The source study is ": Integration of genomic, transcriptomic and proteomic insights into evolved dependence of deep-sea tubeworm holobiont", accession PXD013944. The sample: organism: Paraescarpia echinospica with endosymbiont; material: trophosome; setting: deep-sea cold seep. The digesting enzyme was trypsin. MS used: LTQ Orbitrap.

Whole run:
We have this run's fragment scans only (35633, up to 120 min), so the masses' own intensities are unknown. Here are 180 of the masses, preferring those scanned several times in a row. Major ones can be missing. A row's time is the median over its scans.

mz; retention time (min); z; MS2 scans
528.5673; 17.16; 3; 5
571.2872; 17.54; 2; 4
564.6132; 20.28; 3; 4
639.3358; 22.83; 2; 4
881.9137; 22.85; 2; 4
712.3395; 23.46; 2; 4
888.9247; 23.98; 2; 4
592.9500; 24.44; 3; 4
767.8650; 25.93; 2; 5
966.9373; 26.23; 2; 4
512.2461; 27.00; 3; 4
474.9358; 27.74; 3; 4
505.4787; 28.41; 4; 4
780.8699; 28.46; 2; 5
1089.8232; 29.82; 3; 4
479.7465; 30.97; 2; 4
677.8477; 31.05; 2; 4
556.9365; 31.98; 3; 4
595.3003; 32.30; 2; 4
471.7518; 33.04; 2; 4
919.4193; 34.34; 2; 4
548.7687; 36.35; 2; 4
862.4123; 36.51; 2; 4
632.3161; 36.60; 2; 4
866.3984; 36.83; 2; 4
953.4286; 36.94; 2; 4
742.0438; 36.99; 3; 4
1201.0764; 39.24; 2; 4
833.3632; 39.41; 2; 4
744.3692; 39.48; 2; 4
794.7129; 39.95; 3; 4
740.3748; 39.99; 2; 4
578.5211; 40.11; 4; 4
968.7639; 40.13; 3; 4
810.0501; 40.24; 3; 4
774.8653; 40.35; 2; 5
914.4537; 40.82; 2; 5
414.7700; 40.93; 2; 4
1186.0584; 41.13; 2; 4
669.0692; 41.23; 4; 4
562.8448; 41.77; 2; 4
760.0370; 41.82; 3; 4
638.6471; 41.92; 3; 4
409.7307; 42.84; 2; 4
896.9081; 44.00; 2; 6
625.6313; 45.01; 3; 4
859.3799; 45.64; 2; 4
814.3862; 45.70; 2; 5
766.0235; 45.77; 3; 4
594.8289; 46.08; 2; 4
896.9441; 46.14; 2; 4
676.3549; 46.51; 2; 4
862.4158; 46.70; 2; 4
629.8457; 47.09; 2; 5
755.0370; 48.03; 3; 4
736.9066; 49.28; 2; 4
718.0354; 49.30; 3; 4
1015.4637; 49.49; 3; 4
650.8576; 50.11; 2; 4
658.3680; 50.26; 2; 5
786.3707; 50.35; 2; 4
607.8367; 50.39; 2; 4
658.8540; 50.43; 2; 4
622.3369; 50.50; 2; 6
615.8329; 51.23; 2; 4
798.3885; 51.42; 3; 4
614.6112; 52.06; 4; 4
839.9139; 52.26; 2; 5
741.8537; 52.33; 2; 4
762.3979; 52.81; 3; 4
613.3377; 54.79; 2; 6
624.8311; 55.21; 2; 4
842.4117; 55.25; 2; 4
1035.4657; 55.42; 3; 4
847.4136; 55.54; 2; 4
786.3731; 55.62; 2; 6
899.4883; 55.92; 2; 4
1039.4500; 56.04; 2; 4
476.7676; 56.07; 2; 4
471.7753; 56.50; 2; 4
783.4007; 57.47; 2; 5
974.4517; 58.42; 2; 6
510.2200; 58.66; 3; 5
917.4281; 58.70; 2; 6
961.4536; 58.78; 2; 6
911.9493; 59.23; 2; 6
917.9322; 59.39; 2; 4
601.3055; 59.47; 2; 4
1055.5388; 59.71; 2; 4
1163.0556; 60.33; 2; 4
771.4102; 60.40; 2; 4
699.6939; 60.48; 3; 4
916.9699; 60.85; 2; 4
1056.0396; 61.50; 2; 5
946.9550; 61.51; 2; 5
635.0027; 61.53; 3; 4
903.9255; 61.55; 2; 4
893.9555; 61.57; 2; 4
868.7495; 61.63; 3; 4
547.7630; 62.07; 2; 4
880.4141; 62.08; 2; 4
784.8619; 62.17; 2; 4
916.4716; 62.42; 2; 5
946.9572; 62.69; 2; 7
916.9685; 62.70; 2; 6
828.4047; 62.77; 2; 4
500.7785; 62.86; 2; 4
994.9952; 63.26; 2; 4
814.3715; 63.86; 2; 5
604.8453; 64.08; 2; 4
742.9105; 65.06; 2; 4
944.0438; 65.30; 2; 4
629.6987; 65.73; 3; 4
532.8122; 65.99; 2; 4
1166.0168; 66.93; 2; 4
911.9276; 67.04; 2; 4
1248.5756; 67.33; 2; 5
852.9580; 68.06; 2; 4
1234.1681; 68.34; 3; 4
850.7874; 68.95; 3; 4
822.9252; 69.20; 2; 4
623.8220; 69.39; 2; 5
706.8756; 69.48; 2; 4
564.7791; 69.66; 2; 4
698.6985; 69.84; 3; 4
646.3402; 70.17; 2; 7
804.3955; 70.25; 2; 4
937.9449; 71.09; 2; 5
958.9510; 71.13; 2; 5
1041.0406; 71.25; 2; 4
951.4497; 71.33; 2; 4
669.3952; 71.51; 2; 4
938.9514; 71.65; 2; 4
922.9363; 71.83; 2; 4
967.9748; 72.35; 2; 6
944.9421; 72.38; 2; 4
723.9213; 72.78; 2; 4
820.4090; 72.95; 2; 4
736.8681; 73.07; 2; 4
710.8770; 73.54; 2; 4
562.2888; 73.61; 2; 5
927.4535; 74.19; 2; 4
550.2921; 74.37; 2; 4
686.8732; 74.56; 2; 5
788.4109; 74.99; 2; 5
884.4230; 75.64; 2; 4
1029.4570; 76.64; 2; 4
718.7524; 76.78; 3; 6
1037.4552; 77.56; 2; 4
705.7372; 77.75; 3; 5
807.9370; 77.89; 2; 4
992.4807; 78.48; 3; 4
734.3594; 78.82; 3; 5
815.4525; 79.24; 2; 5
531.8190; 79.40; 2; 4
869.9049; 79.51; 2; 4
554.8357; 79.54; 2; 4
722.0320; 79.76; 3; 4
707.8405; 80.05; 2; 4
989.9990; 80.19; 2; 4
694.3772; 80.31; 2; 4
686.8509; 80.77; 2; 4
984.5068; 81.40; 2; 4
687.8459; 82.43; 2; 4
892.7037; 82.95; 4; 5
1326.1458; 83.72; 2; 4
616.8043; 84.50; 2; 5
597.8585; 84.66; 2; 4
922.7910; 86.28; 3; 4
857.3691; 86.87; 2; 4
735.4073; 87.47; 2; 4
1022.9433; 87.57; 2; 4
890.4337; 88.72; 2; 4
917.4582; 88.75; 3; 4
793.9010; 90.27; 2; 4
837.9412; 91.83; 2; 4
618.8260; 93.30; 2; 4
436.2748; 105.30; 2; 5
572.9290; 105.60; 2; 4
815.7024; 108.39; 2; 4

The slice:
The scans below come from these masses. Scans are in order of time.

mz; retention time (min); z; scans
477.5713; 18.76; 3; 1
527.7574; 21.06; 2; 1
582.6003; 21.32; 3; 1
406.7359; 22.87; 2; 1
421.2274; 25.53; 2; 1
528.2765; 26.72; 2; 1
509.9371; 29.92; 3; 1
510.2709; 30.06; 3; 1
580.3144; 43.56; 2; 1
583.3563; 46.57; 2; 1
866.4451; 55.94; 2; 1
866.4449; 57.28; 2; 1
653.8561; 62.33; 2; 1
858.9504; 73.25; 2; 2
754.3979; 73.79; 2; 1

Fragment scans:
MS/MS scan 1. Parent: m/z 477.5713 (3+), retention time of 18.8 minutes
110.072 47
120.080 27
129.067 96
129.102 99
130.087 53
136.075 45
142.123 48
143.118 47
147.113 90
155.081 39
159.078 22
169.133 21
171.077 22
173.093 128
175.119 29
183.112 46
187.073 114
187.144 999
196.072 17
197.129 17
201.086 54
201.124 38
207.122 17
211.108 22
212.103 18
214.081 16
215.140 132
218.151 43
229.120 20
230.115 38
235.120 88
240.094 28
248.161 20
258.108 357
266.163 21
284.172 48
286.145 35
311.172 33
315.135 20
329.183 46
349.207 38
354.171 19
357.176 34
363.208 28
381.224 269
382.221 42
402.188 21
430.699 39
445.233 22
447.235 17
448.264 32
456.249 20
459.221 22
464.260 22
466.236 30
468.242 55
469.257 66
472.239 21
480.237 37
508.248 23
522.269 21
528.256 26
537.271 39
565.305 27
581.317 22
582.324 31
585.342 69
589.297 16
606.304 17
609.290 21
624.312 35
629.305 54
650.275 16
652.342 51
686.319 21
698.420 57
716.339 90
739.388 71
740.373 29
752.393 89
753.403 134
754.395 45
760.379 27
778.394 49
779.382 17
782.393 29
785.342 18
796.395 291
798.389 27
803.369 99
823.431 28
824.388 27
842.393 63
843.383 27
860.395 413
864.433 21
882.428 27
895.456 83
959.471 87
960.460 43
Candidate: TIAGEVGSSTM(ox)PHK
Match confidence: 0.99
Interpreted peaks:
147.113 → y1
284.172 → y2
381.224 → y3
528.256 → y4
629.305 → y5
716.339 → y6
803.369 → y7
402.188 → y7^2
860.395 → y8
430.699 → y8^2
959.471 → y9
480.237 → y9^2
215.140 → b2
472.239 → b5
129.102 → y1-H2O
130.087 → y1-NH3
266.163 → y2-H2O
464.260 → y4-CH4SO
565.305 → y5-CH4SO
652.342 → y6-CH4SO
796.395 → y8-CH4SO
842.393 → y8-H2O
197.129 → b2-H2O
187.144 → a2
129.067 → int(AG)
159.078 → int(GE-CO)
187.073 → int(GE)
201.124 → int(EV-CO)
207.122 → int(PH-CO)
211.108 → int(EV-H2O)
229.120 → int(EV)
235.120 → int(PH)
258.108 → int(AGE)
357.176 → int(AGEV)
110.072 → immonium H

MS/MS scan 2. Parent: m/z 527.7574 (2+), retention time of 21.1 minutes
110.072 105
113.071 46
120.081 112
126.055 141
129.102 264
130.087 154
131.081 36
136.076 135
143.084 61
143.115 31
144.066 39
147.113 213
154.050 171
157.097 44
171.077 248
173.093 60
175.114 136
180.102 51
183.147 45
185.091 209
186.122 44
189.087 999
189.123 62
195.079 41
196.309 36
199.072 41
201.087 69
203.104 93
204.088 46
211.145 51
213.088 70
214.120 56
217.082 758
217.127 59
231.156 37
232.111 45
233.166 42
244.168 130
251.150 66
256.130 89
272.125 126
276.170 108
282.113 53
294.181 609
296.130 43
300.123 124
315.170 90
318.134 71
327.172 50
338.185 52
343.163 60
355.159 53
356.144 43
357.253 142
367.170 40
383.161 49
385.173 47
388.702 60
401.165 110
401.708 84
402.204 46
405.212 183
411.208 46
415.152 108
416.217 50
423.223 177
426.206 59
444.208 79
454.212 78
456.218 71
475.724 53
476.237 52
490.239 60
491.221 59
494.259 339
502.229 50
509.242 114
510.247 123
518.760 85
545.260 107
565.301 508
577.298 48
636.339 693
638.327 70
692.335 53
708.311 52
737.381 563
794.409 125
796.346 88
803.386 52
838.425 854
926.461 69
Candidate: SETTAAAEFK
Match confidence: 0.99
Interpreted peaks:
147.113 → y1
294.181 → y2
423.223 → y3
494.259 → y4
565.301 → y5
636.339 → y6
737.381 → y7
838.425 → y8
217.082 → b2
318.134 → b3
129.102 → y1-H2O
130.087 → y1-NH3
276.170 → y2-H2O
405.212 → y3-H2O
411.208 → y8-NH3^2
475.724 → y9-NH3^2
199.072 → b2-H2O
300.123 → b3-H2O
401.165 → b4-H2O
189.087 → a2
518.760 → parent-H2O^2
173.093 → int(TA)
185.091 → int(TT-H2O)
201.087 → int(AE)
203.104 → int(TT)
214.120 → int(AAA)
272.125 → int(AAE)
343.163 → int(AAAE)
120.081 → immonium F

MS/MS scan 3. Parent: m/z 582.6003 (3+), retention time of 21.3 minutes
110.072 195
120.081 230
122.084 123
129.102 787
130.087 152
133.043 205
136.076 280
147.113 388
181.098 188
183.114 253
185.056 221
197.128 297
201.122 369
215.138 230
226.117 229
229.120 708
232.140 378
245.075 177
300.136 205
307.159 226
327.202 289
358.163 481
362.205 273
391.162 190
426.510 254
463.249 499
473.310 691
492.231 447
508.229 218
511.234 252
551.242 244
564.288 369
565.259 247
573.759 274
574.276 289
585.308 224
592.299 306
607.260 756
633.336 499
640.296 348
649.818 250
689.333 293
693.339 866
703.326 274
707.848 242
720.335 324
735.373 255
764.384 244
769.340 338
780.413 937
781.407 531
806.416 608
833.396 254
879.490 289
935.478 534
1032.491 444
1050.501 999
Candidate: M(ox)QHNLEQQIDAC(cam)NK selected as M+1
Match confidence: 0.85
Also possible: something unlisted (prob. 0.15)
Interpreted peaks:
147.113 → y1
492.231 → y4
607.260 → y5
640.296 → b5
769.340 → b6
130.087 → y1-NH3
833.396 → b7-CH4SO
110.072 → immonium H

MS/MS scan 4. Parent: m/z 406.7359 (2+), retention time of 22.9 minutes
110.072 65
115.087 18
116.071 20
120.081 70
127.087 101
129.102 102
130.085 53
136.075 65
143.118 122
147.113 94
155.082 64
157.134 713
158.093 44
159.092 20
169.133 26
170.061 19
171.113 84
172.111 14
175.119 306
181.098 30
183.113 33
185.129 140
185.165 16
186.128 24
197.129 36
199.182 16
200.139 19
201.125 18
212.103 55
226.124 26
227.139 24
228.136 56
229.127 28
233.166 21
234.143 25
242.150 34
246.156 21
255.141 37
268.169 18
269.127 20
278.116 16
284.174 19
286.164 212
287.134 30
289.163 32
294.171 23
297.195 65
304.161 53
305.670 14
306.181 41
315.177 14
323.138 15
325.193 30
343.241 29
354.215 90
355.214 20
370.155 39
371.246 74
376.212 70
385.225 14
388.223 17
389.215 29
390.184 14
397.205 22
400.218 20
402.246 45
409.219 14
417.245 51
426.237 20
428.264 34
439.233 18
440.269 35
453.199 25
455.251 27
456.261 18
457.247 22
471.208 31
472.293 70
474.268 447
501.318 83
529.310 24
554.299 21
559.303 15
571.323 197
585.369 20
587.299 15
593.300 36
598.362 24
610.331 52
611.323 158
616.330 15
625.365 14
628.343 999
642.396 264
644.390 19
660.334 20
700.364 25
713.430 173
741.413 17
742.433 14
Candidate: AIGPGLER
Match confidence: 0.99
Interpreted peaks:
175.119 → y1
304.161 → y2
417.245 → y3
474.268 → y4
571.323 → y5
286.164 → y5^2
628.343 → y6
185.129 → b2
242.150 → b3
158.093 → y1-NH3
287.134 → y2-NH3
400.218 → y3-NH3
456.261 → y4-H2O
229.127 → y4-NH3^2
554.299 → y5-NH3
610.331 → y6-H2O
305.670 → y6-H2O^2
157.134 → a2
127.087 → int(GP-CO)
143.118 → int(IG-CO)
155.082 → int(GP)
171.113 → int(IG)
212.103 → int(GPG)

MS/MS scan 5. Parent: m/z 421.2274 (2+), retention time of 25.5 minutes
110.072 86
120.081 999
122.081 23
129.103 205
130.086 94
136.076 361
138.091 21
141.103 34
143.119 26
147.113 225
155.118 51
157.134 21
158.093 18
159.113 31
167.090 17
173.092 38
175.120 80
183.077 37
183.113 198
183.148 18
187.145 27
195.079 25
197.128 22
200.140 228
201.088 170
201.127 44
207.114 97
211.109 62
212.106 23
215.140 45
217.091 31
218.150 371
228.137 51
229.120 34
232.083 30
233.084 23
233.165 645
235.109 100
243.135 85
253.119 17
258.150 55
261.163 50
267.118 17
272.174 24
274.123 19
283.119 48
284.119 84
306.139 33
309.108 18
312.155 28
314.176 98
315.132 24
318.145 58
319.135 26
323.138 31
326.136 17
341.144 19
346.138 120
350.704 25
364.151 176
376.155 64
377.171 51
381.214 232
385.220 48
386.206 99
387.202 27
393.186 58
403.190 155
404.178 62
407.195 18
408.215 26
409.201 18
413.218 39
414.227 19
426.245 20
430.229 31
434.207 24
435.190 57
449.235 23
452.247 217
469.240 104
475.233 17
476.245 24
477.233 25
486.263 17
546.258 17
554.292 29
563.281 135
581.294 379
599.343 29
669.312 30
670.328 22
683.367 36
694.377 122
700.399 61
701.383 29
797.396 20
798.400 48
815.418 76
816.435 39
Candidate: FIEAYAK
Match confidence: 0.95
Interpreted peaks:
147.113 → y1
218.150 → y2
381.214 → y3
452.247 → y4
581.294 → y5
694.377 → y6
261.163 → b2
129.103 → y1-H2O
130.086 → y1-NH3
200.140 → y2-H2O
563.281 → y5-H2O
233.165 → a2
173.092 → int(EA-CO)
183.077 → int(EA-H2O)
201.088 → int(EA)
207.114 → int(AY-CO)
215.140 → int(IE-CO)
235.109 → int(AY)
243.135 → int(IE)
346.138 → int(EAY-H2O)
364.151 → int(EAY)
435.190 → int(EAYA)
477.233 → int(IEAY)
120.081 → immonium F
136.076 → immonium Y

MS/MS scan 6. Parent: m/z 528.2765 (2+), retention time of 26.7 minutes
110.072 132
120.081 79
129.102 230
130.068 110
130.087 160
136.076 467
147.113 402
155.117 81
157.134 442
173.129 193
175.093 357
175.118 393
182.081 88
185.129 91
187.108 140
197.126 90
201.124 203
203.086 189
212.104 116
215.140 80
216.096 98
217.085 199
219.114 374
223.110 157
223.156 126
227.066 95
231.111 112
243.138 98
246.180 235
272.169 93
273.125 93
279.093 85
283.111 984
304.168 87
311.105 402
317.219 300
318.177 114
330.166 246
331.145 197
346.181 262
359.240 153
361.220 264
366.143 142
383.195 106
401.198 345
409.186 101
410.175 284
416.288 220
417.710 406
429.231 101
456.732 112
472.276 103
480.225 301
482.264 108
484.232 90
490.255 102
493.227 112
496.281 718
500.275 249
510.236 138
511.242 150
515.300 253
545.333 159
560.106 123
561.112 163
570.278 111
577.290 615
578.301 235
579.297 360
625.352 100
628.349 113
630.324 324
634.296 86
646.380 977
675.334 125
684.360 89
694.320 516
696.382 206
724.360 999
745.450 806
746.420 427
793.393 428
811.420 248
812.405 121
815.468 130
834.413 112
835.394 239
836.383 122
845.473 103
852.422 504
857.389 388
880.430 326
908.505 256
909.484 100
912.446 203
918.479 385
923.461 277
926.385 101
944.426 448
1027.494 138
Candidate: M(ox)YVTEVAVK
Match confidence: 0.99
Interpreted peaks:
147.113 → y1
246.180 → y2
317.219 → y3
416.288 → y4
545.333 → y5
646.380 → y6
745.450 → y7
908.505 → y8
311.105 → b2
410.175 → b3
129.102 → y1-H2O
130.087 → y1-NH3
675.334 → b6-CH4SO
283.111 → a2
496.281 → parent-CH4SO^2
330.166 → int(VTE)
493.227 → int(YVTE)
136.076 → immonium Y

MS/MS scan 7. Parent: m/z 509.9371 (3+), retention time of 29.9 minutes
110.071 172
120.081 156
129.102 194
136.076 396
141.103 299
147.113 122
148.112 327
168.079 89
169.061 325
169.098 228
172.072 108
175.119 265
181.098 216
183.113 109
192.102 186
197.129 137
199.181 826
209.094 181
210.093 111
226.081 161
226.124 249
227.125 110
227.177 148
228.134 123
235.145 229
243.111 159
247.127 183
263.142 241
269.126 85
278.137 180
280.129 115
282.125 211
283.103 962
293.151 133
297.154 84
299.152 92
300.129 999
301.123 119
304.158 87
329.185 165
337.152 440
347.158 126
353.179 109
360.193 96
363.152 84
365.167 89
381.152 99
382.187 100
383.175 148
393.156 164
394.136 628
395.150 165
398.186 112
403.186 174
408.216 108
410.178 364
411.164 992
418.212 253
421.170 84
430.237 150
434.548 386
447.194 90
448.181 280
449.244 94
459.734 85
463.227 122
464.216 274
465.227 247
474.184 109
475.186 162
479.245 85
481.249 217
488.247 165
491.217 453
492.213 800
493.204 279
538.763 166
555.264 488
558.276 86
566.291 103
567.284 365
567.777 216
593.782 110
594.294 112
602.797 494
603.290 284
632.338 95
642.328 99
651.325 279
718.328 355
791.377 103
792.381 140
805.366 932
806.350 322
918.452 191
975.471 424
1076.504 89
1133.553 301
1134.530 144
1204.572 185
Candidate: LIPAGTGLSYHNER
Match confidence: 0.99
Interpreted peaks:
175.119 → y1
304.158 → y2
418.212 → y3
555.264 → y4
278.137 → y4^2
718.328 → y5
805.366 → y6
403.186 → y6^2
918.452 → y7
459.734 → y7^2
975.471 → y8
488.247 → y8^2
1076.504 → y9
538.763 → y9^2
1133.553 → y10
567.284 → y10^2
1204.572 → y11
602.797 → y11^2
651.325 → y12^2
434.548 → y12^3
227.177 → b2
269.126 → y4-H2O^2
558.276 → y10-H2O^2
593.782 → y11-H2O^2
199.181 → a2
329.185 → int(GTGL)
381.152 → int(HNE)
110.071 → immonium H
136.076 → immonium Y

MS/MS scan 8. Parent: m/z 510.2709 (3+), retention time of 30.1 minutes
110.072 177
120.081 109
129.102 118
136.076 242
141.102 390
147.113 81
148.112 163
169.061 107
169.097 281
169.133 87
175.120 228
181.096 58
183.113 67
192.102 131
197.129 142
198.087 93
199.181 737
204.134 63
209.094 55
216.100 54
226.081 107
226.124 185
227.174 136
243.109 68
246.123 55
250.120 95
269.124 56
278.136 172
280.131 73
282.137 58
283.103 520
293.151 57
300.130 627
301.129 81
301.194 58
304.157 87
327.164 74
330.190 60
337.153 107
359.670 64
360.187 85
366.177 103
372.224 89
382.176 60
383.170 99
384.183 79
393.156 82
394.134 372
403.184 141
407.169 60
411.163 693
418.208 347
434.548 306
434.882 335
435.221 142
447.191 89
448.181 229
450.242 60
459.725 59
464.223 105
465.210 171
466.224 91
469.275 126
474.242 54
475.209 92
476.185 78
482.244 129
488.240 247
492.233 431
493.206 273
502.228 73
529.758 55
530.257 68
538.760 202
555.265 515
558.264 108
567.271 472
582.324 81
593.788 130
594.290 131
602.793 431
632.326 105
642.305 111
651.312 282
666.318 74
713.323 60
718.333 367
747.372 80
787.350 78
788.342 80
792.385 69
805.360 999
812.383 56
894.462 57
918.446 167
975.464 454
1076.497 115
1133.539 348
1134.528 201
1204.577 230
Candidate: LIPAGTGLSYHNER selected as M+1
Match confidence: 0.99
Interpreted peaks:
175.120 → y1
304.157 → y2
418.208 → y3
555.265 → y4
278.136 → y4^2
718.333 → y5
359.670 → y5^2
805.360 → y6
403.184 → y6^2
918.446 → y7
459.725 → y7^2
975.464 → y8
488.240 → y8^2
1076.497 → y9
538.760 → y9^2
1133.539 → y10
567.271 → y10^2
1204.577 → y11
602.793 → y11^2
651.312 → y12^2
434.548 → y12^3
227.174 → b2
787.350 → y6-H2O
788.342 → y6-NH3
529.758 → y9-H2O^2
530.257 → y9-NH3^2
558.264 → y10-H2O^2
593.788 → y11-H2O^2
642.305 → y12-H2O^2
199.181 → a2
141.102 → int(PA-CO)
169.097 → int(PA)
198.087 → int(GTG-H2O)
216.100 → int(GTG)
301.129 → int(YH)
110.072 → immonium H
136.076 → immonium Y
434.882 → y12^3 M+1
594.290 → y11-H2O^2 M+1

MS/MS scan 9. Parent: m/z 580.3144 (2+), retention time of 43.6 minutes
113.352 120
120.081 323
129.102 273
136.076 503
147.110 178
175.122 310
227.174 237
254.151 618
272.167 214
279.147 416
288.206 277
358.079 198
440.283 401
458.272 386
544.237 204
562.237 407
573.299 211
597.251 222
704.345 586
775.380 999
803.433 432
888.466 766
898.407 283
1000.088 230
Candidate: ATVLAMDSVPR
Match confidence: 0.99
Interpreted peaks:
175.122 → y1
272.167 → y2
458.272 → y4
573.299 → y5
704.345 → y6
775.380 → y7
888.466 → b9
254.151 → b3-H2O

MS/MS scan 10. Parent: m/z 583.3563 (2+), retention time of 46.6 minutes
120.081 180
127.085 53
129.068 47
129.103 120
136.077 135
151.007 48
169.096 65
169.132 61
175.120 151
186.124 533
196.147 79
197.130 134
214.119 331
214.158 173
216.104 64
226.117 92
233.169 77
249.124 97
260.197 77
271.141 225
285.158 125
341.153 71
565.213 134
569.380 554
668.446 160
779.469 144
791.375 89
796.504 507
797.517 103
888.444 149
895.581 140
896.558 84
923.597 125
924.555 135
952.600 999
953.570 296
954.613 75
Candidate: NVGVQVPVVVR
Match confidence: 0.99
Interpreted peaks:
175.120 → y1
569.380 → y5
668.446 → y6
796.504 → y7
895.581 → y8
952.600 → y9
214.119 → b2
271.141 → b3
779.469 → y7-NH3
186.124 → a2
197.130 → int(VP)
285.158 → int(GVQ)

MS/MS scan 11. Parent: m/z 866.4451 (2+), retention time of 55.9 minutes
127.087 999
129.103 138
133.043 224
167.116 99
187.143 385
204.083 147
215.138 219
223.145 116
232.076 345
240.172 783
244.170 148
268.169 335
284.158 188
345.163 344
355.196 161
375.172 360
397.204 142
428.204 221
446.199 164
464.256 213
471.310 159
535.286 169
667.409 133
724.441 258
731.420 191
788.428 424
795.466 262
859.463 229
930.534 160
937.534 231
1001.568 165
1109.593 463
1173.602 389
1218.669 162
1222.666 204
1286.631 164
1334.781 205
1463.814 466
Candidate: TIC(cam)ALGDAAAGPVAGM(ox)LK
Match confidence: 0.99
Interpreted peaks:
464.256 → y4
535.286 → y5
731.420 → y7
788.428 → y8
859.463 → y9
1173.602 → y13
215.138 → b2
375.172 → b3
446.199 → b4
129.103 → y1-H2O
667.409 → y7-CH4SO
795.466 → y9-CH4SO
1109.593 → y13-CH4SO
1222.666 → y14-CH4SO
428.204 → b4-H2O
187.143 → a2
133.043 → immonium C(cam)

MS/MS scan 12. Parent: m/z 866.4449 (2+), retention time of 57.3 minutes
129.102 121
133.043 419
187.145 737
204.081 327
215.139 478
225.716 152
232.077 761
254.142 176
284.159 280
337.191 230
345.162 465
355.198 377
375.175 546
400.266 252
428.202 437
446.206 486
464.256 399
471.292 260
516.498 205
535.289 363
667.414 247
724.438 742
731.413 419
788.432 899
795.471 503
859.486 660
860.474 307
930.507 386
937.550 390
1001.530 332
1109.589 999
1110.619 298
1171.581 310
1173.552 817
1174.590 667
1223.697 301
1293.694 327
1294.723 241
The same precursor as scan 11. Shared peaks include that scan's b2, b3, b4, y4, y5, y7 and y8.
Candidate: TIC(cam)ALGDAAAGPVAGM(ox)LK
Match confidence: 0.99
Interpreted peaks:
464.256 → y4
535.289 → y5
731.413 → y7
788.432 → y8
930.507 → y10
1001.530 → y11
215.139 → b2
375.175 → b3
446.206 → b4
129.102 → y1-H2O
471.292 → y5-CH4SO
667.414 → y7-CH4SO
724.438 → y8-CH4SO
795.471 → y9-CH4SO
937.550 → y11-CH4SO
1109.589 → y13-CH4SO
428.202 → b4-H2O
187.145 → a2
345.162 → int(IC(cam)A)
133.043 → immonium C(cam)

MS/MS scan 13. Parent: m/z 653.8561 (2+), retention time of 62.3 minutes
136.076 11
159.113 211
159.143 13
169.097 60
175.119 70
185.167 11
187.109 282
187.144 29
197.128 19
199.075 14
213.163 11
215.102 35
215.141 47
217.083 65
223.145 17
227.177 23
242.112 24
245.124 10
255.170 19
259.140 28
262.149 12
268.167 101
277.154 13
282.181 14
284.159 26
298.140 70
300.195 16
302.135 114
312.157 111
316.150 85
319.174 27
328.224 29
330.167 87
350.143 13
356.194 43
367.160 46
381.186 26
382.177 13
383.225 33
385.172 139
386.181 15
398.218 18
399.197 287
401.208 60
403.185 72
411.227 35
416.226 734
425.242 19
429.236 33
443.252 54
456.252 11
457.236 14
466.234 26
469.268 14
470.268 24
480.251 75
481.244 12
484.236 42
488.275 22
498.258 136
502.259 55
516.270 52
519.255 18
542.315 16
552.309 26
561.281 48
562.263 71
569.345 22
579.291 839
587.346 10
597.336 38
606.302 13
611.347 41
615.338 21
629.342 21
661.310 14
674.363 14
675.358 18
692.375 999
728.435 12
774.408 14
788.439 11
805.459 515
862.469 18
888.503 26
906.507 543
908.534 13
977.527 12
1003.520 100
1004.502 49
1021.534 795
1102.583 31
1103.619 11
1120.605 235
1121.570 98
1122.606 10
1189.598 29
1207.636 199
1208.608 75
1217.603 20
Candidate: VSVDTLLYPGSR
Match confidence: 0.99
Interpreted peaks:
175.119 → y1
262.149 → y2
319.174 → y3
416.226 → y4
579.291 → y5
692.375 → y6
805.459 → y7
906.507 → y8
1021.534 → y9
1120.605 → y10
1207.636 → y11
187.109 → b2
401.208 → b4
615.338 → b6
245.124 → y2-NH3
398.218 → y4-H2O
399.197 → y4-NH3
561.281 → y5-H2O
562.263 → y5-NH3
674.363 → y6-H2O
788.439 → y7-NH3
888.503 → y8-H2O
1003.520 → y9-H2O
1004.502 → y9-NH3
1102.583 → y10-H2O
169.097 → b2-H2O
268.167 → b3-H2O
159.113 → a2
587.346 → a6
187.144 → int(TL-CO)
197.128 → int(TL-H2O)
215.102 → int(VD)
215.141 → int(TL)
217.083 → int(DT)
227.177 → int(LL)
242.112 → int(PGS)
277.154 → int(LY)
298.140 → int(VDT-H2O)
302.135 → int(SVD)
312.157 → int(DTL-H2O)
316.150 → int(VDT)
328.224 → int(TLL)
330.167 → int(DTL)
403.185 → int(SVDT)
429.236 → int(VDTL)
443.252 → int(DTLL)
136.076 → immonium Y

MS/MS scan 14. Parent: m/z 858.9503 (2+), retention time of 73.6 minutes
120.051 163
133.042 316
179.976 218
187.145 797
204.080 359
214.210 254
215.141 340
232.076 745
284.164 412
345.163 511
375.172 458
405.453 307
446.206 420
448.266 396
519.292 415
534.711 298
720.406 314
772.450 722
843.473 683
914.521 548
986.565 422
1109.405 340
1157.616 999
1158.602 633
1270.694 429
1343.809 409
Candidate: TIC(cam)ALGDAAAGPVAGMLK selected as M+1
Match confidence: 0.99
Interpreted peaks:
448.266 → y4
519.292 → y5
772.450 → y8
843.473 → y9
914.521 → y10
1157.616 → y13
1270.694 → y14
215.141 → b2
375.172 → b3
446.206 → b4
187.145 → a2
204.080 → int(C(cam)A-CO)
232.076 → int(C(cam)A)
345.163 → int(IC(cam)A)

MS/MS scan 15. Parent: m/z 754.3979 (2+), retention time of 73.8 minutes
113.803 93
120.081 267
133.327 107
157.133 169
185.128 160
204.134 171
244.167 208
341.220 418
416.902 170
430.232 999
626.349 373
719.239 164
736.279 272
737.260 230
Candidate: ALFSEYGIPVPEGK selected as M+1
Match confidence: 0.85
Also possible: something unlisted (prob. 0.15)
Interpreted peaks:
204.134 → y2
430.232 → y4
626.349 → y6
185.128 → b2
157.133 → a2
120.081 → immonium F

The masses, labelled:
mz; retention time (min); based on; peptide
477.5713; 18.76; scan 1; TIAGEVGSSTM(ox)PHK
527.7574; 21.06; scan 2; SETTAAAEFK
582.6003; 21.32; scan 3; M(ox)QHNLEQQIDAC(cam)NK selected as M+1
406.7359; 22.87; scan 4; AIGPGLER
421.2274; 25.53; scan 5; FIEAYAK
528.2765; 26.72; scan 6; M(ox)YVTEVAVK
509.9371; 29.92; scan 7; LIPAGTGLSYHNER
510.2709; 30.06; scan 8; LIPAGTGLSYHNER selected as M+1
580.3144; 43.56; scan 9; ATVLAMDSVPR
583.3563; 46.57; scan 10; NVGVQVPVVVR
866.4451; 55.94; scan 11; TIC(cam)ALGDAAAGPVAGM(ox)LK
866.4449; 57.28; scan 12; TIC(cam)ALGDAAAGPVAGM(ox)LK
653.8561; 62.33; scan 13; VSVDTLLYPGSR
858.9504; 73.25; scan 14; TIC(cam)ALGDAAAGPVAGMLK selected as M+1
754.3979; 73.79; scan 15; ALFSEYGIPVPEGK selected as M+1